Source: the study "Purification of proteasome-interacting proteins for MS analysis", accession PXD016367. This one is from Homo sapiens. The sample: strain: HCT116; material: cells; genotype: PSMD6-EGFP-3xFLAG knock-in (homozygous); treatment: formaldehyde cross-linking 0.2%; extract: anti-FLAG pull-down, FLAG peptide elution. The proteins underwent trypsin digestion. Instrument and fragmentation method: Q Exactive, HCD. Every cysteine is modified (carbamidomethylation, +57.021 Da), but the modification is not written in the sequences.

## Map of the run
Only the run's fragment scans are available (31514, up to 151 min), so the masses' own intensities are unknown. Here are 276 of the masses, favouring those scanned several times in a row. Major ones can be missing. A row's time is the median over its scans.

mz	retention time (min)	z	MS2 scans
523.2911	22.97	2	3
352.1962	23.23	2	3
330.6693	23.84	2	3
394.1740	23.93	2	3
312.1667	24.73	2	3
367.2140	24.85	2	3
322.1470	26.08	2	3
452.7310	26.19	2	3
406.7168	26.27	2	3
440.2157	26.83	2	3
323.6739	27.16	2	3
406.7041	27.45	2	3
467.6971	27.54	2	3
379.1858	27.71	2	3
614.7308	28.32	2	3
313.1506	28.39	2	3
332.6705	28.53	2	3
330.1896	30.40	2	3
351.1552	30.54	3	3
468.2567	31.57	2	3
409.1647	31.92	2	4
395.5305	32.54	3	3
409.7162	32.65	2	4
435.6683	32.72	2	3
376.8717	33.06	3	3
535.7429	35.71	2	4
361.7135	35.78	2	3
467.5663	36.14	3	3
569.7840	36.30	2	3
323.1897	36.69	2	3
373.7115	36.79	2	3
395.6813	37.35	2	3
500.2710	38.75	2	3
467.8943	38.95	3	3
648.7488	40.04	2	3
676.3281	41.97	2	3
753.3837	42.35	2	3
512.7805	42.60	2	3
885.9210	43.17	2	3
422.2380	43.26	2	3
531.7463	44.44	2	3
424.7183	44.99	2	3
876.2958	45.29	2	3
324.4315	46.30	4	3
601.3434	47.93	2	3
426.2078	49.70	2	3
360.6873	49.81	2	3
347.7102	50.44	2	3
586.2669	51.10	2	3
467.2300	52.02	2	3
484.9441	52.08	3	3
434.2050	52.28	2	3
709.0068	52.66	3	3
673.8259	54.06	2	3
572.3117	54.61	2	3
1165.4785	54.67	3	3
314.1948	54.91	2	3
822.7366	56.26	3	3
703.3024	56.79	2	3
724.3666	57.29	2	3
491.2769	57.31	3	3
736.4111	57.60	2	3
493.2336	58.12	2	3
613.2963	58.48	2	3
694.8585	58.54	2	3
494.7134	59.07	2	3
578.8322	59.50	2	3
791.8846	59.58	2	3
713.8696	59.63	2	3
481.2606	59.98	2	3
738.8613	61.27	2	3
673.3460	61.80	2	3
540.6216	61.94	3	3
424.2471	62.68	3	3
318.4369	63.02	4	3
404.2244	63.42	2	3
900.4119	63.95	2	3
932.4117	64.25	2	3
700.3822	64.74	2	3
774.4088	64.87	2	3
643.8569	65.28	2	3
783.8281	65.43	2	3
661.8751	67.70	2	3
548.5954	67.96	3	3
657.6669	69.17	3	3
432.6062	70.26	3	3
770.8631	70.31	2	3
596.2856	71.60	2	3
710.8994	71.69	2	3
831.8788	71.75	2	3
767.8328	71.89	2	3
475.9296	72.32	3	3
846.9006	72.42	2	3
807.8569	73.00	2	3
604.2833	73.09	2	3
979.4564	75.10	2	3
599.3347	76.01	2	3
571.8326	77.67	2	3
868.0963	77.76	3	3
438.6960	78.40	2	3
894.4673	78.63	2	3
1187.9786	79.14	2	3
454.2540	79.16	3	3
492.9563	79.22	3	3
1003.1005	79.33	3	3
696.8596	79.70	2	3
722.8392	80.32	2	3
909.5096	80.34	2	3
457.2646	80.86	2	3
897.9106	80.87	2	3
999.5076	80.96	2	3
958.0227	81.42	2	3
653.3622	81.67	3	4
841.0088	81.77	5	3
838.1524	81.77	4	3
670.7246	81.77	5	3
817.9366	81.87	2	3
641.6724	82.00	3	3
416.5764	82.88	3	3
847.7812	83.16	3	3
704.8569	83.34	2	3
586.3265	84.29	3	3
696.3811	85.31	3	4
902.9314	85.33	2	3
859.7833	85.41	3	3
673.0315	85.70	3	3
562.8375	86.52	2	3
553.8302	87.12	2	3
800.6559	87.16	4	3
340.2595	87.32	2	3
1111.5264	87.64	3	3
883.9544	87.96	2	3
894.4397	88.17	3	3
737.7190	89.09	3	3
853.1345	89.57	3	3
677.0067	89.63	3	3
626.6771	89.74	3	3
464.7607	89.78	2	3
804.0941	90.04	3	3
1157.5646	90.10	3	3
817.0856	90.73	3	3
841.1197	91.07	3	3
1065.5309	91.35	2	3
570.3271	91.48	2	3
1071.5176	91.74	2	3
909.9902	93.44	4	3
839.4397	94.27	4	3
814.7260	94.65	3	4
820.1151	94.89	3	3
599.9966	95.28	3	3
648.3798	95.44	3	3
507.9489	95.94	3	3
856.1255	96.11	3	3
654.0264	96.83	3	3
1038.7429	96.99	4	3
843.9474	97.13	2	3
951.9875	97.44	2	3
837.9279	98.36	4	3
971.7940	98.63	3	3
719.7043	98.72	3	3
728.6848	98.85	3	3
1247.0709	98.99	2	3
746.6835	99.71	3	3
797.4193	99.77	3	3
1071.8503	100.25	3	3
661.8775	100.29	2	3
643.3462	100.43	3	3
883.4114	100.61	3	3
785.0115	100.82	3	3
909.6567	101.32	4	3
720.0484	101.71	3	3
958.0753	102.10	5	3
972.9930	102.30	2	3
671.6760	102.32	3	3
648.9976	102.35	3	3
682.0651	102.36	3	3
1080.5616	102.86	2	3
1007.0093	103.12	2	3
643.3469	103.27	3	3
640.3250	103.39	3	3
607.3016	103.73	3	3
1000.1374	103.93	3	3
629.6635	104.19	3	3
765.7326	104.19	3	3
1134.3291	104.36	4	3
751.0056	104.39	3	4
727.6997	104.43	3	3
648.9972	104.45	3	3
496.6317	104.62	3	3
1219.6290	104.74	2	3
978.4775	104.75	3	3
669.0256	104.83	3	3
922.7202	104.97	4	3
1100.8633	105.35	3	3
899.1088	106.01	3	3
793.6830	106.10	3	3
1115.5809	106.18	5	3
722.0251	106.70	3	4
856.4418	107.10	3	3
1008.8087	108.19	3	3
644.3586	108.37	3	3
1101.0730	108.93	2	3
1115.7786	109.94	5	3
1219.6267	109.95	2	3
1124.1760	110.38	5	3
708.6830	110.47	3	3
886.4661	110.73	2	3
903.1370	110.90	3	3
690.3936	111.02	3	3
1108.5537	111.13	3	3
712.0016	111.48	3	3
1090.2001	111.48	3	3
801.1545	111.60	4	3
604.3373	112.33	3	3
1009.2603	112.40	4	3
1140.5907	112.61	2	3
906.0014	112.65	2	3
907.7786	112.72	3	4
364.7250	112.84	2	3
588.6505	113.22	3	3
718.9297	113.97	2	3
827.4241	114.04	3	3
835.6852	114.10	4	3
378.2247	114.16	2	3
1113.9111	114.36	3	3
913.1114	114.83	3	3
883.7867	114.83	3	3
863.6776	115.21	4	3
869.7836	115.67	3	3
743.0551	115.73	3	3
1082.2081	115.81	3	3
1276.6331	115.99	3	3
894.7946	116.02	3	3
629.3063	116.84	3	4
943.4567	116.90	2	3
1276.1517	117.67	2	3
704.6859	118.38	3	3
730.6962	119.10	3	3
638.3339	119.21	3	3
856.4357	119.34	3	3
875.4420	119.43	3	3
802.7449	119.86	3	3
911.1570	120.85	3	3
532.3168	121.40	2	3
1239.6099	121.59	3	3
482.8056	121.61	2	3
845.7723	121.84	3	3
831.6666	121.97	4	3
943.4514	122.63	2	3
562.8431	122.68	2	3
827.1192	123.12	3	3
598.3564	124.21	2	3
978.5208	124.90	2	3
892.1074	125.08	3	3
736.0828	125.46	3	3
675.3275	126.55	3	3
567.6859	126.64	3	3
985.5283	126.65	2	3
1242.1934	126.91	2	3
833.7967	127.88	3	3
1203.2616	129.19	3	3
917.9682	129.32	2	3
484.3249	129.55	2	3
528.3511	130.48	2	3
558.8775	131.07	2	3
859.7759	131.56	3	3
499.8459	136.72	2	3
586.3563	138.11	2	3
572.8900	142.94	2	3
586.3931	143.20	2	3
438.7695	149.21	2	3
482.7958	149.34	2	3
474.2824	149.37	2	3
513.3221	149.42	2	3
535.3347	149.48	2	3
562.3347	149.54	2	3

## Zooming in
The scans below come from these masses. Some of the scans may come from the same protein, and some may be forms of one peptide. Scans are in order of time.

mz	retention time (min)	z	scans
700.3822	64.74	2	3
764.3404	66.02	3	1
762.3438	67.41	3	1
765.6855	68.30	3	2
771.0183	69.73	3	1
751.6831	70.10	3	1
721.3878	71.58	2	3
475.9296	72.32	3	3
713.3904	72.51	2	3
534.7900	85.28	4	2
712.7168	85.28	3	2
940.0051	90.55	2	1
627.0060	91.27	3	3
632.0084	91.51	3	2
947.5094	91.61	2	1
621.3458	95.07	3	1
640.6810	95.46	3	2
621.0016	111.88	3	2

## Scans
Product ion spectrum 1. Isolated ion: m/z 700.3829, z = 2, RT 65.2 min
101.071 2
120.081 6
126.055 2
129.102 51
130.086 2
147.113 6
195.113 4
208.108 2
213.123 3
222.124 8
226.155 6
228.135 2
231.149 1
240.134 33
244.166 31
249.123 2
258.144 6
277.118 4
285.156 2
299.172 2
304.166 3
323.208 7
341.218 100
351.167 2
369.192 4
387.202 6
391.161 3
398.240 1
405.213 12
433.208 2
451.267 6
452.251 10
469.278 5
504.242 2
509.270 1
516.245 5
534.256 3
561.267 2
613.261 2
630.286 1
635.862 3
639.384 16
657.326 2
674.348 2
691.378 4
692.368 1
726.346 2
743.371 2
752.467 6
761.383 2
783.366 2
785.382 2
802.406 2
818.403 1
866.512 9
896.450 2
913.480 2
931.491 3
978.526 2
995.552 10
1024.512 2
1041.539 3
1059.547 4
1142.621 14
Assignments: 341.218 [y3] | 129.102 [y1-H2O] | 240.134 [b2-H2O] | 244.166 [y2] | 639.384 [y6] | 1142.621 [y10] | 405.213 [b3] | 452.251 [y4-NH3] | 995.552 [y9] | 866.512 [y8] | 323.208 [y3-H2O] | 147.113 [y1] | 226.155 [y2-H2O] | 752.467 [y7] | 258.144 [b2] | 387.202 [b3-H2O] | 120.081 [imm F] | 451.267 [y4-H2O] | 469.278 [y4] | 516.245 [b4-H2O] | 1059.547 [b9] | 195.113 [internal PP] | 691.378 [precursor-H2O++] | 277.118 [internal FE] | 391.161 [internal FEN] | 1041.539 [b9-H2O] | 635.862 [y11++] | 534.256 [b4] | 931.491 [b8] | 913.480 [b8-H2O] | 130.086 [y1-NH3] | 249.123 [internal FE-CO] | 743.371 [b6-H2O] | 285.156 [internal NLG] | 299.172 [internal GIQ] | 504.242 [internal FENL] | 978.526 [y9-NH3] | 761.383 [b6] | 228.135 [internal NL] | 101.071 [imm Q] | 818.403 [b7] | 630.286 [b5-H2O] | 398.240 [internal NLGI]
Candidates, best first:
  EKFENLGIQPPK - 99%
From: 26S proteasome regulatory subunit 6A (PSMC3, P17980)

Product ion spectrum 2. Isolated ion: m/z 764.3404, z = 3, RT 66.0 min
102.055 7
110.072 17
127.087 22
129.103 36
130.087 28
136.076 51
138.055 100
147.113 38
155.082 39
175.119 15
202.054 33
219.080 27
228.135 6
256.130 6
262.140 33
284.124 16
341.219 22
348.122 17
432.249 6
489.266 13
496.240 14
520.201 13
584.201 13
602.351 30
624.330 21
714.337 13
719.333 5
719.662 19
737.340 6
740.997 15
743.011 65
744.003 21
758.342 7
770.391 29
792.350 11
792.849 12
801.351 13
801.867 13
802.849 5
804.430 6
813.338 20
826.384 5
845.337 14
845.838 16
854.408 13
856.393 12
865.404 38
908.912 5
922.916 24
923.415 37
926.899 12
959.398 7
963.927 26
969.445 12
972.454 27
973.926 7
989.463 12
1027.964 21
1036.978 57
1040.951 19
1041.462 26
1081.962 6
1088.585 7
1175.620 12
Assignments: 743.011 [precursor-CH4SO+++] | 1036.978 [y18++] | 136.076 [imm Y] | 155.082 [b2-CH4SO] | 865.404 [y15++] | 147.113 [y1] | 923.415 [y16++ isotope] | 129.103 [y1-H2O] | 262.140 [y2] | 602.351 [y6] | 130.087 [y1-NH3] | 972.454 [y17++] | 219.080 [b2] | 963.927 [y17-NH3++] | 922.916 [y16++] | 341.219 [internal IGGL] | 1027.964 [y18-H2O++] | 348.122 [b3] | 284.124 [b3-CH4SO] | 845.838 [b14++ isotope] | 845.337 [b14++] | 489.266 [y5] | 856.393 [y15-H2O++] | 989.463 [y9] | 102.055 [imm E] | 758.342 [precursor-H2O+++] | 432.249 [y4] | 228.135 [internal IGG] | 826.384 [y8]
Candidates, best first:
  AM[Oxidation]EVDERPTEQYSDIGGLDK with a sodium ion in place of a proton (+21.982 Da) (unlocalised) - 90%
From: 26S proteasome regulatory subunit 6A (PSMC3, P17980)

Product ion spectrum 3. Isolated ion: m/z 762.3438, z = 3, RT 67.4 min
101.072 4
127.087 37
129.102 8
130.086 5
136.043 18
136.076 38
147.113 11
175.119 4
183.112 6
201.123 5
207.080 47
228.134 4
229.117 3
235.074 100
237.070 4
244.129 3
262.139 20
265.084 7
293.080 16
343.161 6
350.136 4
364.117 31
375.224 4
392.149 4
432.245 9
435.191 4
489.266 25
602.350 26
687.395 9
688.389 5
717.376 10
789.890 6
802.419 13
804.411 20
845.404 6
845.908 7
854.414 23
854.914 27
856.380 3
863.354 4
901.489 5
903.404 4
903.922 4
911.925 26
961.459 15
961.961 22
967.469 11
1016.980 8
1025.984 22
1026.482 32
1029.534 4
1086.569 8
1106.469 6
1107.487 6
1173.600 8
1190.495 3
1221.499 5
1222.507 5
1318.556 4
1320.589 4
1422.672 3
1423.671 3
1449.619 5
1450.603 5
Relative to scan 2, the neutral mass is about 5.99 Da lighter. Shared peaks include scan 2's y1, y2, y4, y5 and y6.
Assignments: 235.074 [b2] | 207.080 [a2] | 136.076 [imm Y] | 1026.482 [y18++ isotope] | 364.117 [b3] | 854.914 [y15++ isotope] | 911.925 [y16++] | 602.350 [y6] | 489.266 [y5] | 854.414 [y15++] | 1025.984 [y18++] | 961.961 [y17++ isotope] | 804.411 [y8] | 262.139 [y2] | 293.080 [internal M[Dioxidation]E] | 961.459 [y17++] | 147.113 [y1] | 967.469 [y9] | 717.376 [y7] | 432.245 [y4] | 129.102 [y1-H2O] | 1016.980 [y18-H2O++] | 265.084 [internal M[Dioxidation]E-CO] | 845.908 [y15-H2O++ isotope] | 343.161 [internal DIGG] | 789.890 [y14++] | 1107.487 [y19++] | 845.404 [y15-H2O++] | 130.086 [y1-NH3] | 201.123 [internal EV-CO] | 228.134 [internal IGG] | 903.404 [y16-NH3++] | 1318.556 [b11] | 392.149 [internal M[Dioxidation]EV] | 863.354 [b7] | 101.072 [imm Q] | 375.224 [y3] | 229.117 [internal EV] | 244.129 [y2-H2O] | 1423.671 [y13 isotope] | 1190.495 [b10] | 1422.672 [y13]
Candidates, best first:
  AM[Dioxidation]EVDERPTEQYSDIGGLDK - 90%
From: 26S proteasome regulatory subunit 6A (PSMC3, P17980)

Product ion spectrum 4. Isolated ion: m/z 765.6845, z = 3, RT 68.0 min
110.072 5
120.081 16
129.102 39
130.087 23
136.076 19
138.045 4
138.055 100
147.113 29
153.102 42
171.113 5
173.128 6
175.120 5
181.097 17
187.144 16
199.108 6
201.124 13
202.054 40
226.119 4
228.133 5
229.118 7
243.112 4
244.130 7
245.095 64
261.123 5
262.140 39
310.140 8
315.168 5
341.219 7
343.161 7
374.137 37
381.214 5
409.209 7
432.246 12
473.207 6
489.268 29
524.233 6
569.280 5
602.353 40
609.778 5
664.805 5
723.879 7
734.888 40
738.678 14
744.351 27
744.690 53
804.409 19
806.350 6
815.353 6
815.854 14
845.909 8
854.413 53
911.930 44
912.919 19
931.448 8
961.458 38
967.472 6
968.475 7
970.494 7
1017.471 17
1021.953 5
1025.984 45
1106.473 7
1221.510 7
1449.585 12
Against scan 2, this peptide measures about 4.03 Da heavier. The peaks in common include that scan's y1, y2, y4, y5 and y6.
Assignments: 245.095 [b2] | 854.413 [y15++] | 744.690 [precursor-CH4SO+++ isotope] | 1025.984 [y18++] | 911.930 [y16++] | 602.353 [y6] | 262.140 [y2] | 129.102 [y1-H2O] | 961.458 [y17++] | 374.137 [b3] | 147.113 [y1] | 489.268 [y5] | 744.351 [precursor-CH4SO+++] | 130.087 [y1-NH3] | 804.409 [y8] | 136.076 [imm Y] | 181.097 [b2-CH4SO] | 1017.471 [b18++] | 201.124 [internal EV-CO] | 432.246 [y4] | 845.909 [y15-NH3++] | 310.140 [b3-CH4SO] | 343.161 [internal DIGG] | 229.118 [internal EV] | 341.219 [internal IGGL] | 244.130 [y2-H2O] | 409.209 [b4-CH4SO] | 473.207 [b4] | 199.108 [internal PT] | 524.233 [b5-CH4SO] | 967.472 [y9] | 228.133 [internal IGG] | 171.113 [internal IG]
Candidates, best first:
  [Delta:H(2)C(2)]-AM[Oxidation]EVDERPTEQYSDIGGLDK - 90%
From: 26S proteasome regulatory subunit 6A (PSMC3, P17980)

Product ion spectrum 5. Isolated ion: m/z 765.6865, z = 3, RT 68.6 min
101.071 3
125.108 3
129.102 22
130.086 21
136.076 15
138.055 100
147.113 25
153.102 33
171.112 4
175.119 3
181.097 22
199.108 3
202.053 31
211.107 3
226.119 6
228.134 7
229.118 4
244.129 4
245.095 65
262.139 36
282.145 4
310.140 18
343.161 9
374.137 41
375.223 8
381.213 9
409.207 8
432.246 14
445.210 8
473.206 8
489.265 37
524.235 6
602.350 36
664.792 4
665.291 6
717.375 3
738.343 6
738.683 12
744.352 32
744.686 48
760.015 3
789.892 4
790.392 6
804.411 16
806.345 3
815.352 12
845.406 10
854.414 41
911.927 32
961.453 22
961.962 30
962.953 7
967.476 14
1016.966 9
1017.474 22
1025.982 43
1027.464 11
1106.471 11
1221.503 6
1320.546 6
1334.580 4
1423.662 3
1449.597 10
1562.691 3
The same precursor as scan 4. Shared peaks include that scan's y5, y6, y8, y9, y15++, y16++, y17++ and y18++.
Assignments: 245.095 [b2] | 744.686 [precursor-CH4SO+++ isotope] | 1025.982 [y18++] | 374.137 [b3] | 854.414 [y15++] | 489.265 [y5] | 602.350 [y6] | 262.139 [y2] | 744.352 [precursor-CH4SO+++] | 911.927 [y16++] | 961.962 [y17++ isotope] | 147.113 [y1] | 181.097 [b2-CH4SO] | 961.453 [y17++] | 129.102 [y1-H2O] | 130.086 [y1-NH3] | 310.140 [b3-CH4SO] | 804.411 [y8] | 136.076 [imm Y] | 432.246 [y4] | 967.476 [y9] | 845.406 [y15-H2O++] | 343.161 [internal DIGG] | 1016.966 [y18-H2O++] | 409.207 [b4-CH4SO] | 375.223 [y3] | 445.210 [a4] | 473.206 [b4] | 228.134 [internal IGG] | 524.235 [b5-CH4SO] | 665.291 [b11++ isotope] | 790.392 [y14++ isotope] | 664.792 [b11++] | 789.892 [y14++] | 171.112 [internal IG] | 229.118 [internal EV] | 244.129 [y2-H2O] | 717.375 [y7] | 760.015 [precursor-NH3+++] | 101.071 [imm Q] | 211.107 [internal EV-H2O] | 199.108 [internal PT]
Candidates, best first:
  [Delta:H(2)C(2)]-AM[Oxidation]EVDERPTEQYSDIGGLDK - 90%
From: 26S proteasome regulatory subunit 6A (PSMC3, P17980)

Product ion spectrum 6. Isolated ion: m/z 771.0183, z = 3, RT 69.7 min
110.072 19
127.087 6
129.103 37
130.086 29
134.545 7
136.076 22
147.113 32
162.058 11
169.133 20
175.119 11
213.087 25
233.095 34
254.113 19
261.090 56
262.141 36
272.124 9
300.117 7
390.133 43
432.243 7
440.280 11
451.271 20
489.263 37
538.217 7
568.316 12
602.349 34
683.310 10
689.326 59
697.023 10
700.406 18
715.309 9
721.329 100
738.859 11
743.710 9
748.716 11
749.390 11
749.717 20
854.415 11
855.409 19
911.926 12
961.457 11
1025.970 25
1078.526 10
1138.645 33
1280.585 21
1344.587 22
Against scan 5, this peptide measures about 16.00 Da heavier. The peaks in common include scan 5's y2, y4, y5, y6, y15++, y16++, y17++ and y18++. Shifted by that mass: scan 5's b2 to 261.090, b3 to 390.133.
Assignments: 261.090 [b2] | 390.133 [b3] | 129.103 [y1-H2O] | 489.263 [y5] | 262.141 [y2] | 233.095 [a2] | 602.349 [y6] | 147.113 [y1] | 130.086 [y1-NH3] | 1025.970 [y18++] | 1344.587 [b11] | 136.076 [imm Y] | 911.926 [y16++] | 961.457 [y17++] | 854.415 [y15++] | 1078.526 [y10-NH3] | 432.243 [y4]
Candidates, best first:
  [Acetyl]-AM[Oxidation]EVDERPTEQYSDIGGLDK - 90%
From: 26S proteasome regulatory subunit 6A (PSMC3, P17980)

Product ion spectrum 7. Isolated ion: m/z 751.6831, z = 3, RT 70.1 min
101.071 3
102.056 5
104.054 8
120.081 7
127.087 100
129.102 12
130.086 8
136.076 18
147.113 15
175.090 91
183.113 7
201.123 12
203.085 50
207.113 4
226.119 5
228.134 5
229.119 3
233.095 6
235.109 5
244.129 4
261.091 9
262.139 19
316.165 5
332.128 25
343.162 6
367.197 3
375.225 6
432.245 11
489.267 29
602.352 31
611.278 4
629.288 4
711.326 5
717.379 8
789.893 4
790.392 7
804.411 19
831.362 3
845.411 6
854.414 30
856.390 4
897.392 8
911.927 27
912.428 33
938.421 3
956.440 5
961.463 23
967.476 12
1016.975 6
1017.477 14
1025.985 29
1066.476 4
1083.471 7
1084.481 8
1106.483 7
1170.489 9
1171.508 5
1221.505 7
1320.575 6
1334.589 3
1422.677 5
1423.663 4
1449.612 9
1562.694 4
Relative to scan 3, this peptide measures about 31.98 Da lighter. The peaks in common include that scan's y8, y9, y13, y14++, y15++, y16++, y17++ and y18++. Moved by the same mass: that scan's b3 to 332.128, b7 to 831.362.
Assignments: 175.090 [a2] | 203.085 [b2] | 912.428 [y16++ isotope] | 602.352 [y6] | 854.414 [y15++] | 1025.985 [y18++] | 489.267 [y5] | 911.927 [y16++] | 332.128 [b3] | 961.463 [y17++] | 262.139 [y2] | 804.411 [y8] | 136.076 [imm Y] | 147.113 [y1] | 1017.477 [y18-NH3++] | 129.102 [y1-H2O] | 201.123 [internal EV-CO] | 967.476 [y9] | 432.245 [y4] | 261.091 [internal ME] | 130.086 [y1-NH3] | 717.379 [y7] | 104.054 [imm M] | 790.392 [y14++ isotope] | 343.162 [internal DIGG] | 233.095 [internal ME-CO] | 375.225 [y3] | 845.411 [y15-H2O++] | 1016.975 [y18-H2O++] | 102.056 [imm E] | 1422.677 [y13] | 228.134 [internal IGG] | 789.893 [y14++] | 244.129 [y2-H2O] | 101.071 [imm Q] | 229.119 [internal EV] | 831.362 [b7]
Candidates, best first:
  AMEVDERPTEQYSDIGGLDK - 99%
From: 26S proteasome regulatory subunit 6A (PSMC3, P17980)
Likely co-fragmented peptide: FSVSGEGEGDATYGK, 2+, precursor 752.33. Ions: 235.109 [b2] | 367.197 [y3] | 711.326 [y7] | 897.392 [y9] | 1170.489 [y12]

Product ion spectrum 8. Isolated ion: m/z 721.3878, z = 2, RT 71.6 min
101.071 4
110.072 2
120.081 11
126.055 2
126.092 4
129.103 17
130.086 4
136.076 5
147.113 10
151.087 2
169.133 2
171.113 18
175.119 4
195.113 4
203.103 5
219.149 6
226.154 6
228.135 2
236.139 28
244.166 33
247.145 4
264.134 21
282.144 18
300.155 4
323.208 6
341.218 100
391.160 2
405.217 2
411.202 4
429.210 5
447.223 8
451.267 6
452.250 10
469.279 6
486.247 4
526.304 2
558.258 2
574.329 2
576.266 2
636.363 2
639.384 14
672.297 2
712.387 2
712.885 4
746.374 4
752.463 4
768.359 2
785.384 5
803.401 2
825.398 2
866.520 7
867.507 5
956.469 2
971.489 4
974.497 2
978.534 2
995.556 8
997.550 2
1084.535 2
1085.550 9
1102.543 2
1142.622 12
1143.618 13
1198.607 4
Relative to scan 1, the neutral mass is about 42.01 Da heavier. Shared peaks include scan 1's y2, y3, y4, y6, y7, y8, y9 and y10. Shifted by that mass: scan 1's b2 to 300.155, b3 to 447.223, b4 to 576.266, b6 to 803.401.
Assignments: 341.218 [y3] | 244.166 [y2] | 282.144 [b2-H2O] | 171.113 [internal LG] | 129.103 [y1-H2O] | 639.384 [y6] | 1143.618 [y10 isotope] | 1142.622 [y10] | 120.081 [imm F] | 452.250 [y4-NH3] | 147.113 [y1] | 995.556 [y9] | 447.223 [b3] | 866.520 [y8] | 469.279 [y4] | 226.154 [y2-H2O] | 323.208 [y3-H2O] | 451.267 [y4-H2O] | 785.384 [b6-H2O] | 429.210 [b3-H2O] | 101.071 [imm Q] | 195.113 [internal PP] | 752.463 [y7] | 1198.607 [b10] | 300.155 [b2] | 712.885 [precursor-NH3++] | 130.086 [y1-NH3] | 1084.535 [b9-NH3] | 956.469 [b8-NH3] | 391.160 [internal FEN] | 712.387 [precursor-H2O++] | 978.534 [y9-NH3] | 558.258 [b4-H2O] | 576.266 [b4] | 228.135 [internal NL] | 672.297 [b5-H2O] | 405.217 [internal KFE] | 803.401 [b6]
Candidates, best first:
  [Acetyl]-EKFENLGIQPPK - 85%
From: 26S proteasome regulatory subunit 6A (PSMC3, P17980)

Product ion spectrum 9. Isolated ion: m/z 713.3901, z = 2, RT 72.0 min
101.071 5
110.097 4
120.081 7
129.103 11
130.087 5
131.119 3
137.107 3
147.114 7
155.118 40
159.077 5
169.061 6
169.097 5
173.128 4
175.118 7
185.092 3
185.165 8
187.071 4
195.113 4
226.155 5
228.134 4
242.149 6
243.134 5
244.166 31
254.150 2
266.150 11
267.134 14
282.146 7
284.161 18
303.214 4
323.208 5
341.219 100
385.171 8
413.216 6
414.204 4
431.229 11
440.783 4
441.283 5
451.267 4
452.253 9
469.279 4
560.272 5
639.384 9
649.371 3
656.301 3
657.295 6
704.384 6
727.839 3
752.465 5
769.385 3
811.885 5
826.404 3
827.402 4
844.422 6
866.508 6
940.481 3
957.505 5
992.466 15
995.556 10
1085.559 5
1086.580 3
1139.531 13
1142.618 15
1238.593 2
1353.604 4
Compared with scan 1, this peptide measures about 26.01 Da heavier. The peaks in common include that scan's y2, y3, y4, y6, y7, y8, y9 and y10. Shifted by that mass: that scan's b2 to 284.161, b3 to 431.229, b4 to 560.272, b7 to 844.422, b8 to 957.505.
Assignments: 341.219 [y3] | 244.166 [y2] | 284.161 [b2] | 1142.618 [y10] | 267.134 [b2-NH3] | 266.150 [b2-H2O] | 129.103 [y1-H2O] | 431.229 [b3] | 995.556 [y9] | 452.253 [y4-NH3] | 639.384 [y6] | 120.081 [imm F] | 147.114 [y1] | 704.384 [precursor-H2O++] | 413.216 [b3-H2O] | 242.149 [internal IQ] | 866.508 [y8] | 844.422 [b7] | 657.295 [b5-NH3] | 1085.559 [b9] | 130.087 [y1-NH3] | 957.505 [b8] | 226.155 [y2-H2O] | 560.272 [b4] | 323.208 [y3-H2O] | 752.465 [y7] | 101.071 [imm Q] | 451.267 [y4-H2O] | 195.113 [internal PP] | 827.402 [b7-NH3] | 414.204 [b3-NH3] | 228.134 [internal NL] | 469.279 [y4] | 769.385 [b6-H2O] | 940.481 [b8-NH3] | 656.301 [b5-H2O] | 826.404 [b7-H2O]
Candidates, best first:
  [Delta:H(2)C(2)]-EKFENLGIQPPK - 90%
From: 26S proteasome regulatory subunit 6A (PSMC3, P17980)

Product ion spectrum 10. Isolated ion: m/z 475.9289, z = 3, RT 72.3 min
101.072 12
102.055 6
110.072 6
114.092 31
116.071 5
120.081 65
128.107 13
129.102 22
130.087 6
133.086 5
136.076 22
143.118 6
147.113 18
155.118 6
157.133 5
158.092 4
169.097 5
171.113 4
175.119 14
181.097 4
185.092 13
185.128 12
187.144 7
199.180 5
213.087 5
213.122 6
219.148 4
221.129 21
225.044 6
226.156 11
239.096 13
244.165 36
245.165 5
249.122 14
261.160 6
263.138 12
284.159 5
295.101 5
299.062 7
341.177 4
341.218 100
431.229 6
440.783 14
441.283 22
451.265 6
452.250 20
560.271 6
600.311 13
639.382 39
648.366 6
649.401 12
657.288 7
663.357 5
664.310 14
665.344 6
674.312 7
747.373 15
The same neutral mass as scan 9, in a different charge state and at about the same time. The peaks in common include scan 9's b2, b3, b4, y1, y2, y3 and y6.
Assignments: 341.218 [y3] | 120.081 [imm F] | 639.382 [y6] | 244.165 [y2] | 129.102 [y1-H2O] | 452.250 [y4-NH3] | 147.113 [y1] | 101.072 [imm Q] | 226.156 [y2-H2O] | 674.312 [b5] | 657.288 [b5-NH3] | 431.229 [b3] | 130.087 [y1-NH3] | 102.055 [imm E] | 451.265 [y4-H2O] | 560.271 [b4] | 284.159 [b2] | 171.113 [y3++]
Candidates, best first:
  [Delta:H(2)C(2)]-EKFENLGIQPPK - 85%
From: 26S proteasome regulatory subunit 6A (PSMC3, P17980)

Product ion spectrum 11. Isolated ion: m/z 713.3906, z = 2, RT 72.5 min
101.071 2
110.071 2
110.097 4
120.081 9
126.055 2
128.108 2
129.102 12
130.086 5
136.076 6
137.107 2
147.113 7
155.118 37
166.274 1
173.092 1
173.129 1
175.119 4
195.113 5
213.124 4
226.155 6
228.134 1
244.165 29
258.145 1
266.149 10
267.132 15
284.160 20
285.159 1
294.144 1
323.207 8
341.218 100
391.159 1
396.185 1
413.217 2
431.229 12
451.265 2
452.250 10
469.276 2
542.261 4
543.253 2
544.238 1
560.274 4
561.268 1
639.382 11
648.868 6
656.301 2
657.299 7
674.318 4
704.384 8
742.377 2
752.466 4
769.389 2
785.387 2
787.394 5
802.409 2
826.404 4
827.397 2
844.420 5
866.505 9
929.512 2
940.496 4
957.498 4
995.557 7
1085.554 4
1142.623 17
Same precursor as scan 9. Shared peaks include scan 9's y2, y3, y4, y6, y7, y8, y9 and y10.
Assignments: 341.218 [y3] | 244.165 [y2] | 284.160 [b2] | 1142.623 [y10] | 267.132 [b2-NH3] | 129.102 [y1-H2O] | 431.229 [b3] | 639.382 [y6] | 266.149 [b2-H2O] | 452.250 [y4-NH3] | 120.081 [imm F] | 866.505 [y8] | 704.384 [precursor-H2O++] | 323.207 [y3-H2O] | 995.557 [y9] | 147.113 [y1] | 226.155 [y2-H2O] | 787.394 [b6] | 130.086 [y1-NH3] | 195.113 [internal PP] | 844.420 [b7] | 674.318 [b5] | 542.261 [b4-H2O] | 560.274 [b4] | 1085.554 [b9] | 826.404 [b7-H2O] | 957.498 [b8] | 752.466 [y7] | 469.276 [y4] | 101.071 [imm Q] | 827.397 [b7-NH3] | 769.389 [b6-H2O] | 656.301 [b5-H2O] | 413.217 [b3-H2O] | 451.265 [y4-H2O] | 929.512 [a8] | 391.159 [internal FEN] | 228.134 [internal NL]
Candidates, best first:
  [Delta:H(2)C(2)]-EKFENLGIQPPK - 90%
From: 26S proteasome regulatory subunit 6A (PSMC3, P17980)

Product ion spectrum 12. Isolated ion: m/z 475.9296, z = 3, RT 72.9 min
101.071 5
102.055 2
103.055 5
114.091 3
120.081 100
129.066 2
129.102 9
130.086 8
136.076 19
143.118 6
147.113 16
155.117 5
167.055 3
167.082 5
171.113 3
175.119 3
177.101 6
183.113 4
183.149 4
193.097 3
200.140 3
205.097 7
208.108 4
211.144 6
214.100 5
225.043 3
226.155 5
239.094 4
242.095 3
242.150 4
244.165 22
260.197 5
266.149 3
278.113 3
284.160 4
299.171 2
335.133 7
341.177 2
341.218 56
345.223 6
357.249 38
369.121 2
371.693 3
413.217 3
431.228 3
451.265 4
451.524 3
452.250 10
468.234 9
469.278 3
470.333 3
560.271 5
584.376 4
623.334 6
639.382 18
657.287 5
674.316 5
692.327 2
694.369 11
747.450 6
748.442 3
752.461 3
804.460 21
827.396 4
The same neutral mass as scan 11, in a different charge state and at about the same time. Recurring here: that scan's b4, b5, y1, y2, y3, y4, y6 and y7.
Assignments: 120.081 [imm F] | 341.218 [y3] | 244.165 [y2] | 639.382 [y6] | 147.113 [y1] | 452.250 [y4-NH3] | 129.102 [y1-H2O] | 130.086 [y1-NH3] | 101.071 [imm Q] | 560.271 [b4] | 657.287 [b5-NH3] | 674.316 [b5] | 226.155 [y2-H2O] | 451.265 [y4-H2O] | 284.160 [b2] | 827.396 [b7-NH3] | 242.150 [internal IQ] | 171.113 [y3++] | 266.149 [b2-H2O] | 413.217 [b3-H2O] | 431.228 [b3] | 469.278 [y4] | 752.461 [y7] | 102.055 [imm E] | 299.171 [internal GIQ]
Candidates, best first:
  [Delta:H(2)C(2)]-EKFENLGIQPPK - 85%
From: 26S proteasome regulatory subunit 6A (PSMC3, P17980)

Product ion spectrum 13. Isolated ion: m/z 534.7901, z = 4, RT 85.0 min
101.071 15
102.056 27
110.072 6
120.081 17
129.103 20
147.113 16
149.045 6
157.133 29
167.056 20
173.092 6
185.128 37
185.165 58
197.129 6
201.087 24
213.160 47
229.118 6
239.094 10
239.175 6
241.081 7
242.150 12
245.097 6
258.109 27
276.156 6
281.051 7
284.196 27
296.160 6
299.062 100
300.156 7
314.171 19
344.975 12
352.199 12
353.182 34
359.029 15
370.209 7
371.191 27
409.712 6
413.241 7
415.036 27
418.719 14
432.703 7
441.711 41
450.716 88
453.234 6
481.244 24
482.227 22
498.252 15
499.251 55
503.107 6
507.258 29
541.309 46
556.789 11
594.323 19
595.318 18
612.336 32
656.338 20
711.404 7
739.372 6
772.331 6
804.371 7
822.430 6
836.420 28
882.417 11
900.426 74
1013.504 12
Assignments: 450.716 [y7++] | 900.426 [y7] | 185.165 [internal LV-CO] | 499.251 [b4] | 213.160 [internal LV] | 541.309 [y4] | 441.711 [y7-H2O++] | 185.128 [internal AI] | 353.182 [b3-NH3] | 612.336 [b5] | 507.258 [y8++] | 157.133 [internal AI-CO] | 836.420 [y7-CH4SO] | 284.196 [internal AIV] | 258.109 [internal QE] | 102.056 [imm E] | 371.191 [internal IQE] | 201.087 [internal EA] | 481.244 [b4-H2O] | 482.227 [b4-NH3] | 129.103 [y1-H2O] | 656.338 [y5] | 314.171 [internal EAI] | 594.323 [b5-H2O] | 147.113 [y1] | 101.071 [a1] | 498.252 [y8-H2O++] | 418.719 [y7-CH4SO++] | 242.150 [b2] | 1013.504 [y8] | 352.199 [b3-H2O] | 882.417 [y7-H2O] | 556.789 [y9++] | 300.156 [internal VEA] | 711.404 [b6] | 413.241 [internal LVEA] | 370.209 [b3] | 173.092 [internal EA-CO] | 739.372 [y6-CH4SO] | 229.118 [internal VE] | 110.072 [imm H] | 296.160 [internal EAI-H2O] | 245.097 [internal PM[Oxidation]] | 822.430 [b7-H2O] | 276.156 [y2]
Candidates, best first:
  QIQELVEAIVLPM[Oxidation]N[Deamidated]HKEK - 95%
From: 26S proteasome regulatory subunit 6A (PSMC3, P17980)

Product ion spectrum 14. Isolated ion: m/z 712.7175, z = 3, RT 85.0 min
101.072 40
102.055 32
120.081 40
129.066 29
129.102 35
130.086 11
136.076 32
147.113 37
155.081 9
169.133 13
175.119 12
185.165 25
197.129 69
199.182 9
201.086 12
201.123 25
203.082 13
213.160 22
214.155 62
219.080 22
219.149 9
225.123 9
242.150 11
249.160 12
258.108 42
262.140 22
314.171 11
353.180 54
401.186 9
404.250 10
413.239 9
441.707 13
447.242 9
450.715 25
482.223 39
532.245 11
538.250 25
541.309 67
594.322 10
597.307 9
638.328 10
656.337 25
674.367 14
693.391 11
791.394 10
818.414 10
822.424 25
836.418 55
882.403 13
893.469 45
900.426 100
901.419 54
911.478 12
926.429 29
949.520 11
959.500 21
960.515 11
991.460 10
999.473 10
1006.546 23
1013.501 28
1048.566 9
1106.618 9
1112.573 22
Same neutral mass as scan 13, at another charge and at about the same time. The peaks in common include scan 13's b2, y1, y4, y5, y7, y7++ and y8.
Assignments: 900.426 [y7] | 541.309 [y4] | 214.155 [a2] | 353.180 [b3-NH3] | 893.469 [b8-H2O] | 258.108 [internal QE] | 101.072 [a1] | 482.223 [b4-NH3] | 147.113 [y1] | 129.102 [y1-H2O] | 102.055 [imm E] | 1013.501 [y8] | 450.715 [y7++] | 185.165 [internal LV-CO] | 656.337 [y5] | 1006.546 [b9-H2O] | 1112.573 [y9] | 213.160 [internal LV] | 441.707 [y7-H2O++] | 201.086 [internal EA] | 911.478 [b8] | 130.086 [y1-NH3] | 693.391 [b6-H2O] | 242.150 [b2] | 314.171 [internal EAI] | 404.250 [y3] | 638.328 [y5-H2O] | 594.322 [b5-H2O] | 413.239 [internal LVEA] | 1106.618 [b10-NH3] | 225.123 [b2-NH3]
Candidates, best first:
  QIQELVEAIVLPM[Oxidation]N[Deamidated]HKEK - 95%
From: 26S proteasome regulatory subunit 6A (PSMC3, P17980)

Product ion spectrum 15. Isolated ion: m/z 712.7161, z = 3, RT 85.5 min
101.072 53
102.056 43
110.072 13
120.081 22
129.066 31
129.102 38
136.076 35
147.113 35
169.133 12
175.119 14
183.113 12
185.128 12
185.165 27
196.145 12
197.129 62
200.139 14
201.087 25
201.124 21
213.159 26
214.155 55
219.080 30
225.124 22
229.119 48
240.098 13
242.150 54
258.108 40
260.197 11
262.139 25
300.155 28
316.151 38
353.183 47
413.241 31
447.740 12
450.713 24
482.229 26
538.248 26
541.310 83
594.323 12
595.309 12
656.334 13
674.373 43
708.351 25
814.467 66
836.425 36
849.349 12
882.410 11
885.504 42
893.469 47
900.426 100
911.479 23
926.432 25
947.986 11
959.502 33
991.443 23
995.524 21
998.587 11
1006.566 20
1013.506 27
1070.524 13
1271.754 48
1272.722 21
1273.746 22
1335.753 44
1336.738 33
Same precursor as scan 14. Shared peaks include scan 14's b2, b8, y1, y4, y5, y7, y7++ and y8.
Assignments: 900.426 [y7] | 541.310 [y4] | 214.155 [a2] | 242.150 [b2] | 101.072 [a1] | 353.183 [b3-NH3] | 893.469 [b8-H2O] | 102.056 [imm E] | 129.102 [y1-H2O] | 836.425 [y7-CH4SO] | 147.113 [y1] | 413.241 [internal LVEA] | 300.155 [internal VEA] | 1013.506 [y8] | 482.229 [b4-NH3] | 450.713 [y7++] | 911.479 [b8] | 225.124 [b2-NH3] | 995.524 [b17++] | 1006.566 [b9-H2O] | 110.072 [imm H] | 656.334 [y5] | 595.309 [b5-NH3] | 594.323 [b5-H2O] | 947.986 [y16++] | 882.410 [y7-H2O]
Candidates, best first:
  QIQELVEAIVLPM[Oxidation]N[Deamidated]HKEK - 85%
From: 26S proteasome regulatory subunit 6A (PSMC3, P17980)

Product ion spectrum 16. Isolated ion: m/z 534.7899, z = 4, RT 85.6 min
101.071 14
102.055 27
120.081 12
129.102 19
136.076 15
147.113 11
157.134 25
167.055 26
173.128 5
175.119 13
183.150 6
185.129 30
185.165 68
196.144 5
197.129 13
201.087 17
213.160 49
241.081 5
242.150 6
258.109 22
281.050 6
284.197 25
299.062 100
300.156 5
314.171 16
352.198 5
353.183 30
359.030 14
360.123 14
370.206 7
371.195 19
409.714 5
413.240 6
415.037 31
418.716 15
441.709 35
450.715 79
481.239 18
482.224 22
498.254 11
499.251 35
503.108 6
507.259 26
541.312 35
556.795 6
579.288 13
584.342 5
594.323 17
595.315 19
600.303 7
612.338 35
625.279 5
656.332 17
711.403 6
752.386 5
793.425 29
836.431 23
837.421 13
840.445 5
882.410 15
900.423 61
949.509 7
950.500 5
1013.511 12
The same neutral mass as scan 14, in a different charge state. Shared peaks include scan 14's b2, y1, y4, y5, y7, y7++ and y8.
Assignments: 450.715 [y7++] | 185.165 [internal LV-CO] | 900.423 [y7] | 213.160 [internal LV] | 499.251 [b4] | 441.709 [y7-H2O++] | 541.312 [y4] | 612.338 [b5] | 353.183 [b3-NH3] | 185.129 [internal AI] | 102.055 [imm E] | 507.259 [y8++] | 157.134 [internal AI-CO] | 284.197 [internal AIV] | 836.431 [y7-CH4SO] | 482.224 [b4-NH3] | 258.109 [internal QE] | 371.195 [internal IQE] | 129.102 [y1-H2O] | 595.315 [b5-NH3] | 481.239 [b4-H2O] | 594.323 [b5-H2O] | 656.332 [y5] | 201.087 [internal EA] | 314.171 [internal EAI] | 418.716 [y7-CH4SO++] | 882.410 [y7-H2O] | 101.071 [a1] | 360.123 [internal PM[Oxidation]N[Deamidated]] | 1013.511 [y8] | 498.254 [y8-H2O++] | 147.113 [y1] | 949.509 [y8-CH4SO] | 370.206 [b3] | 556.795 [y9++] | 711.403 [b6] | 242.150 [b2] | 413.240 [internal LVEA] | 300.156 [internal VEA] | 625.279 [internal PM[Oxidation]N[Deamidated]HK] | 840.445 [b7] | 352.198 [b3-H2O] | 584.342 [a5]
Candidates, best first:
  QIQELVEAIVLPM[Oxidation]N[Deamidated]HKEK - 95%
From: 26S proteasome regulatory subunit 6A (PSMC3, P17980)

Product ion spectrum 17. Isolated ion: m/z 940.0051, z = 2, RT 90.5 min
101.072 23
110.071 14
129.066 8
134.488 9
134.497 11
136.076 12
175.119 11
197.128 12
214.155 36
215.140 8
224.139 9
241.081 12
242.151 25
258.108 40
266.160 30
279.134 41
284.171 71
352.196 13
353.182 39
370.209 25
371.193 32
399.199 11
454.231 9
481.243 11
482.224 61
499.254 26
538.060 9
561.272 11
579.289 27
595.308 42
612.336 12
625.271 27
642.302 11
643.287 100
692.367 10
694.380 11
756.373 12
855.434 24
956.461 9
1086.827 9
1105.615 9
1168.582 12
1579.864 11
Compared with scan 15, the neutral mass is about 257.13 Da lighter. The peaks in common include scan 15's b2. Moved by the same mass: that scan's y5 to 399.199 (y3 here), y7 to 643.287 (y5 here), y8 to 756.373 (y6 here).
Assignments: 643.287 [y5] | 284.171 [y2] | 482.224 [b4-NH3] | 595.308 [b5-NH3] | 258.108 [internal QE] | 353.182 [b3-NH3] | 214.155 [a2] | 371.193 [internal IQE] | 266.160 [y2-H2O] | 579.289 [y5-CH4SO] | 499.254 [b4] | 370.209 [b3] | 242.151 [b2] | 855.434 [y7] | 101.072 [a1] | 110.071 [imm H] | 352.196 [b3-H2O] | 756.373 [y6] | 612.336 [b5] | 694.380 [b6-NH3] | 399.199 [y3] | 481.243 [b4-H2O] | 1105.615 [b10-H2O] | 224.139 [b2-H2O]
Candidates, best first:
  QIQELVEAIVLPM[Oxidation]N[Deamidated]HK - 95%
  QIQELVEAIVLP[Oxidation]MN[Deamidated]HK - 5%
These differ only in where the modification sits.
From: 26S proteasome regulatory subunit 6A (PSMC3, P17980)

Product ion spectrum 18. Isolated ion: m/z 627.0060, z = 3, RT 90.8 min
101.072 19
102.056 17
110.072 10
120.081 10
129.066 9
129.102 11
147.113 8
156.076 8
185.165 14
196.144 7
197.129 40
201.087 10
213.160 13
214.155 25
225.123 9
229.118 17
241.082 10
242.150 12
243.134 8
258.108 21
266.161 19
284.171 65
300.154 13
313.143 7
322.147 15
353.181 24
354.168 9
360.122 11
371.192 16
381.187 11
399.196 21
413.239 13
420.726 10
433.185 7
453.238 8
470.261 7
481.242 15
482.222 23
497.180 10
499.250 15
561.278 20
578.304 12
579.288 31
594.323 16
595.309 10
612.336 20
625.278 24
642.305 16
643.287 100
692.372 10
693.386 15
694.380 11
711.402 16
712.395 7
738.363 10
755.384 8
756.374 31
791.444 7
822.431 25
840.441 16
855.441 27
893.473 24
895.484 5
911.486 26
Same neutral mass as scan 17, in a different charge state and at about the same time. Shared peaks include scan 17's b2, b4, b5, y2, y3, y5, y6 and y7.
Assignments: 643.287 [y5] | 284.171 [y2] | 579.288 [y5-CH4SO] | 756.374 [y6] | 855.441 [y7] | 911.486 [b8] | 822.431 [b7-H2O] | 214.155 [a2] | 893.473 [b8-H2O] | 353.181 [b3-NH3] | 482.222 [b4-NH3] | 399.196 [y3] | 258.108 [internal QE] | 612.336 [b5] | 101.072 [a1] | 266.161 [y2-H2O] | 102.056 [imm E] | 229.118 [internal VE] | 594.323 [b5-H2O] | 840.441 [b7] | 371.192 [internal IQE] | 711.402 [b6] | 693.386 [b6-H2O] | 481.242 [b4-H2O] | 499.250 [b4] | 322.147 [y5++] | 185.165 [internal LV-CO] | 300.154 [internal VEA] | 213.160 [internal LV] | 413.239 [internal LVEA] | 242.150 [b2] | 381.187 [y3-H2O] | 129.102 [y1-H2O] | 360.122 [internal PM[Oxidation]N[Deamidated]] | 694.380 [b6-NH3] | 201.087 [internal EA] | 692.372 [y6-CH4SO] | 497.180 [internal PM[Oxidation]N[Deamidated]H] | 595.309 [b5-NH3] | 110.072 [imm H] | 225.123 [b2-NH3] | 243.134 [internal EL] | 147.113 [y1] | 791.444 [y7-CH4SO] | 470.261 [internal QELV]
Candidates, best first:
  QIQELVEAIVLPM[Oxidation]N[Deamidated]HK - 90%
  QIQELVEAIVLP[Oxidation]MN[Deamidated]HK - 5%
These differ only in where the modification sits.
From: 26S proteasome regulatory subunit 6A (PSMC3, P17980)

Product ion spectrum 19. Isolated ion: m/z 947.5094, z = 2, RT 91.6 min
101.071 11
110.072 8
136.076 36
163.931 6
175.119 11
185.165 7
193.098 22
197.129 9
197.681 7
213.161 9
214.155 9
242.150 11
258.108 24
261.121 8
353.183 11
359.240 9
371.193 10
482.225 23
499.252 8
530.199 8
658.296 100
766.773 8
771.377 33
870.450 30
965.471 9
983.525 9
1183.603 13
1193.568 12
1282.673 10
Assignments: 658.296 [y5] | 771.377 [y6] | 870.450 [y7] | 258.108 [internal QE] | 482.225 [b4-NH3] | 1183.603 [y10] | 242.150 [b2] | 101.071 [a1] | 353.183 [b3-NH3] | 371.193 [internal IQE] | 1282.673 [y11] | 214.155 [a2] | 983.525 [y8] | 213.161 [internal LV] | 499.252 [b4] | 110.072 [imm H] | 185.165 [internal LV-CO]
Candidates, best first:
  QIQELVEAIVLP[Oxidation]M[Oxidation]NHK - 45%
  QIQELVEAIVLPM[Oxidation]NH[Oxidation]K - 25%
These differ only in where the modification sits.
From: 26S proteasome regulatory subunit 6A (PSMC3, P17980), if the peptide is right

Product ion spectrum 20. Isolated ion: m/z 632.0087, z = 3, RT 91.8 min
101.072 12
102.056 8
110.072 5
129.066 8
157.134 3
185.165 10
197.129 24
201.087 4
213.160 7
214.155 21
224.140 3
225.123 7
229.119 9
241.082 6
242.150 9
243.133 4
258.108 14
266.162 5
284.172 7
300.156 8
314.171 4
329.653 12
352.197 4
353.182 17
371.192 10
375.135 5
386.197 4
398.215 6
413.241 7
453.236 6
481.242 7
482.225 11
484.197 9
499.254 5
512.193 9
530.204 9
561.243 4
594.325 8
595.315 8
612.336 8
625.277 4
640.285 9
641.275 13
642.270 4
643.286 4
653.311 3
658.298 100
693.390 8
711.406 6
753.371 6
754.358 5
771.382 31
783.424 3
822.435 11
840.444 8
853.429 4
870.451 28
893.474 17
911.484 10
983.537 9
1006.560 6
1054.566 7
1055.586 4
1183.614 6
Relative to scan 18, this peptide measures about 15.01 Da heavier. Recurring here: that scan's b2, b4, b5, b6, b7, b8 and y2. Shifted by that mass, divided by the ion's charge: scan 18's y5 to 658.298, y5++ to 329.653, y6 to 771.382, y7 to 870.451.
Assignments: 658.298 [y5] | 771.382 [y6] | 870.451 [y7] | 214.155 [a2] | 353.182 [b3-NH3] | 893.474 [b8-H2O] | 258.108 [internal QE] | 641.275 [y5-NH3] | 329.653 [y5++] | 101.072 [a1] | 482.225 [b4-NH3] | 822.435 [b7-H2O] | 185.165 [internal LV-CO] | 371.192 [internal IQE] | 911.484 [b8] | 512.193 [internal PM[Dioxidation]NH] | 242.150 [b2] | 229.119 [internal VE] | 983.537 [y8] | 612.336 [b5] | 594.325 [b5-H2O] | 300.156 [internal VEA] | 693.390 [b6-H2O] | 102.056 [imm E] | 595.315 [b5-NH3] | 840.444 [b7] | 284.172 [y2] | 213.160 [internal LV] | 481.242 [b4-H2O] | 413.241 [internal LVEA] | 1054.566 [y9] | 225.123 [b2-NH3] | 398.215 [y3] | 1006.560 [b9-H2O] | 711.406 [b6] | 1183.614 [y10] | 375.135 [internal PM[Dioxidation]N] | 499.254 [b4] | 754.358 [y6-NH3] | 266.162 [y2-H2O] | 110.072 [imm H] | 561.243 [y4] | 201.087 [internal EA] | 352.197 [b3-H2O] | 314.171 [internal EAI] | 853.429 [y7-NH3] | 243.133 [internal EL] | 386.197 [y6++] | 224.140 [b2-H2O]
Candidates, best first:
  QIQELVEAIVLPM[Dioxidation]NHK - 90%
From: 26S proteasome regulatory subunit 6A (PSMC3, P17980)

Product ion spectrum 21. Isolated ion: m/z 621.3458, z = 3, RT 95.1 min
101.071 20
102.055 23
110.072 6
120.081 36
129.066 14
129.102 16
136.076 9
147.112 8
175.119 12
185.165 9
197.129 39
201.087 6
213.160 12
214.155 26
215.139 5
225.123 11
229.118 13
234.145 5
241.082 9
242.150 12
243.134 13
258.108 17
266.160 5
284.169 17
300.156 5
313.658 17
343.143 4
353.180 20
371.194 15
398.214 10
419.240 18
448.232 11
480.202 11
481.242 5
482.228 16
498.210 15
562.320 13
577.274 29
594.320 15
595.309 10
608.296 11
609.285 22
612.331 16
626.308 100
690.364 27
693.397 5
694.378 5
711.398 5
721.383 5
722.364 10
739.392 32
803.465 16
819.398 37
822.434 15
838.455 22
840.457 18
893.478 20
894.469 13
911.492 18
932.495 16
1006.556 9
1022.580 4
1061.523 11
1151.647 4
Against scan 20, the neutral mass is about 31.99 Da lighter. Recurring here: scan 20's b2, b5, b6, b7, b8, y2 and y3. Shifted by that mass, divided by the ion's charge: scan 20's y5 to 626.308, y5++ to 313.658, y6 to 739.392, y7 to 838.455, y9 to 1022.580.
Assignments: 626.308 [y5] | 739.392 [y6] | 214.155 [a2] | 102.055 [imm E] | 609.285 [y5-NH3] | 838.455 [y7] | 353.180 [b3-NH3] | 893.478 [b8-H2O] | 101.071 [a1] | 840.457 [b7] | 911.492 [b8] | 313.658 [y5++] | 258.108 [internal QE] | 284.169 [y2] | 129.102 [y1-H2O] | 482.228 [b4-NH3] | 612.331 [b5] | 822.434 [b7-H2O] | 594.320 [b5-H2O] | 371.194 [internal IQE] | 894.469 [b8-NH3] | 229.118 [internal VE] | 243.134 [internal EL] | 213.160 [internal LV] | 242.150 [b2] | 225.123 [b2-NH3] | 480.202 [internal PMNH] | 722.364 [y6-NH3] | 398.214 [y3] | 595.309 [b5-NH3] | 1006.556 [b9-H2O] | 185.165 [internal LV-CO] | 147.112 [y1] | 110.072 [imm H] | 201.087 [internal EA] | 711.398 [b6] | 300.156 [internal VEA] | 693.397 [b6-H2O] | 694.378 [b6-NH3] | 481.242 [b4-H2O] | 215.139 [internal EL-CO] | 266.160 [y2-H2O] | 1022.580 [y9] | 1151.647 [y10] | 343.143 [internal PMN]
Candidates, best first:
  QIQELVEAIVLPMNHK - 99%
From: 26S proteasome regulatory subunit 6A (PSMC3, P17980)

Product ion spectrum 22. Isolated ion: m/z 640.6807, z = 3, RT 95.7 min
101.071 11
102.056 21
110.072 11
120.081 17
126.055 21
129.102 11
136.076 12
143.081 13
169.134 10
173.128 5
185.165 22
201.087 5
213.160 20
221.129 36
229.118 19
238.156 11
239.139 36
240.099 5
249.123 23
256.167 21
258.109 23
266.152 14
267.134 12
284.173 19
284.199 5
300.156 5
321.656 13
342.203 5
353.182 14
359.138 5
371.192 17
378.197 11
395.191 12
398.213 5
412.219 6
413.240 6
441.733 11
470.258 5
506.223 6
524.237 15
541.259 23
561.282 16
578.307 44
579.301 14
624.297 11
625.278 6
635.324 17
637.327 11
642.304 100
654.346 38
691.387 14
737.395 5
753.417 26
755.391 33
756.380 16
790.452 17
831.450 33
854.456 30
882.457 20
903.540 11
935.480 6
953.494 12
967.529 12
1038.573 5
Assignments: 642.304 [y5] | 578.307 [y5-CH4SO] | 654.346 [b5] | 755.391 [y6] | 854.456 [y7] | 753.417 [b6] | 258.109 [internal QE] | 541.259 [b4] | 185.165 [internal LV-CO] | 256.167 [a2] | 102.056 [imm E] | 213.160 [internal LV] | 882.457 [b7] | 284.173 [y2] | 229.118 [internal VE] | 790.452 [y7-CH4SO] | 371.192 [internal IQE] | 524.237 [b4-NH3] | 691.387 [y6-CH4SO] | 353.182 [internal IQE-H2O] | 266.152 [b2-H2O] | 321.656 [y5++] | 143.081 [a1] | 953.494 [b8] | 395.191 [b3-NH3] | 267.134 [b2-NH3] | 903.540 [y8-CH4SO] | 101.071 [imm Q] | 110.072 [imm H] | 129.102 [y1-H2O] | 378.197 [y6++] | 412.219 [b3] | 413.240 [internal LVEA] | 935.480 [b8-H2O] | 625.278 [y5-NH3] | 470.258 [internal QELV] | 201.087 [internal EA] | 300.156 [internal VEA] | 342.203 [internal ELV] | 1038.573 [y9] | 240.099 [internal QE-H2O] | 398.213 [y3] | 284.199 [internal AIV] | 359.138 [internal PM[Oxidation]N]
Candidates, best first:
  [Acetyl]-QIQELVEAIVLPM[Oxidation]NHK - 80%
From: 26S proteasome regulatory subunit 6A (PSMC3, P17980), if the peptide is right

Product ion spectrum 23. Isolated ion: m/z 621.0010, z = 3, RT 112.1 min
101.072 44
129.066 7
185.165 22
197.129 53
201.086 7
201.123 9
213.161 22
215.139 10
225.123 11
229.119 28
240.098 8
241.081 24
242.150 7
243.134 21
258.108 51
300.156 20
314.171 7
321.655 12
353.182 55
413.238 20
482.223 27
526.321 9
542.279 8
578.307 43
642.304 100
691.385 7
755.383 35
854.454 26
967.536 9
Assignments: 642.304 [y5] | 353.182 [b3] | 197.129 [a2] | 258.108 [internal QE] | 101.072 [imm Q] | 578.307 [y5-CH4SO] | 755.383 [y6] | 229.119 [internal VE] | 482.223 [b4] | 854.454 [y7] | 213.161 [internal LV] | 185.165 [internal LV-CO] | 243.134 [internal EL] | 300.156 [internal VEA] | 413.238 [internal LVEA] | 321.655 [y5++] | 225.123 [b2] | 215.139 [internal EL-CO] | 967.536 [y8] | 201.123 [internal VE-CO] | 240.098 [internal QE-H2O] | 314.171 [internal EAI] | 691.385 [y6-CH4SO] | 201.086 [internal EA] | 242.150 [internal IQ]
Candidates, best first:
  [Gln->pyro-Glu]-QIQELVEAIVLPM[Oxidation]NHK - 90%
From: 26S proteasome regulatory subunit 6A (PSMC3, P17980)

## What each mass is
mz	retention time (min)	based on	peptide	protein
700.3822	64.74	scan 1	EKFENLGIQPPK	PSMC3
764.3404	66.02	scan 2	AM[Oxidation]EVDERPTEQYSDIGGLDK, carrying a sodium ion in place of a proton (+21.982 Da) at an undetermined site	PSMC3
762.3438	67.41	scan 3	AM[Dioxidation]EVDERPTEQYSDIGGLDK	PSMC3
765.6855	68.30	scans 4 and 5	[Delta:H(2)C(2)]-AM[Oxidation]EVDERPTEQYSDIGGLDK	PSMC3
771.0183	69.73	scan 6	[Acetyl]-AM[Oxidation]EVDERPTEQYSDIGGLDK	PSMC3
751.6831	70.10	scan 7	AMEVDERPTEQYSDIGGLDK	PSMC3
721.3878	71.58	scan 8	[Acetyl]-EKFENLGIQPPK	PSMC3
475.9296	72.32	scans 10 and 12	[Delta:H(2)C(2)]-EKFENLGIQPPK	PSMC3
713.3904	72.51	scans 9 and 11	[Delta:H(2)C(2)]-EKFENLGIQPPK	PSMC3
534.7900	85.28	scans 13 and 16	QIQELVEAIVLPM[Oxidation]N[Deamidated]HKEK	PSMC3
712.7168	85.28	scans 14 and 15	QIQELVEAIVLPM[Oxidation]N[Deamidated]HKEK	PSMC3
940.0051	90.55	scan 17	QIQELVEAIVLPM[Oxidation]N[Deamidated]HK (site uncertain)	PSMC3
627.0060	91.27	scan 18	QIQELVEAIVLPM[Oxidation]N[Deamidated]HK (site uncertain)	PSMC3
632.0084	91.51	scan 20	QIQELVEAIVLPM[Dioxidation]NHK	PSMC3
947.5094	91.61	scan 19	QIQELVEAIVLP[Oxidation]M[Oxidation]NHK (only a guess)	PSMC3, if the peptide is right
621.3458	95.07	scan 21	QIQELVEAIVLPMNHK	PSMC3
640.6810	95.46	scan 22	[Acetyl]-QIQELVEAIVLPM[Oxidation]NHK (uncertain)	PSMC3, if the peptide is right
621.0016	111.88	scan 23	[Gln->pyro-Glu]-QIQELVEAIVLPM[Oxidation]NHK	PSMC3

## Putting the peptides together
- Scans 1, 2, 3, 4, 5, 6, 7, 8, 9, 10, 11, 12, 13, 14, 15, 16, 17, 18, 20, 21 and 23: 4 peptides of 26S proteasome regulatory subunit 6A (PSMC3, P17980). These scans cover residues 174-221 of its 439 residues. Scans 19 and 22 may belong here too.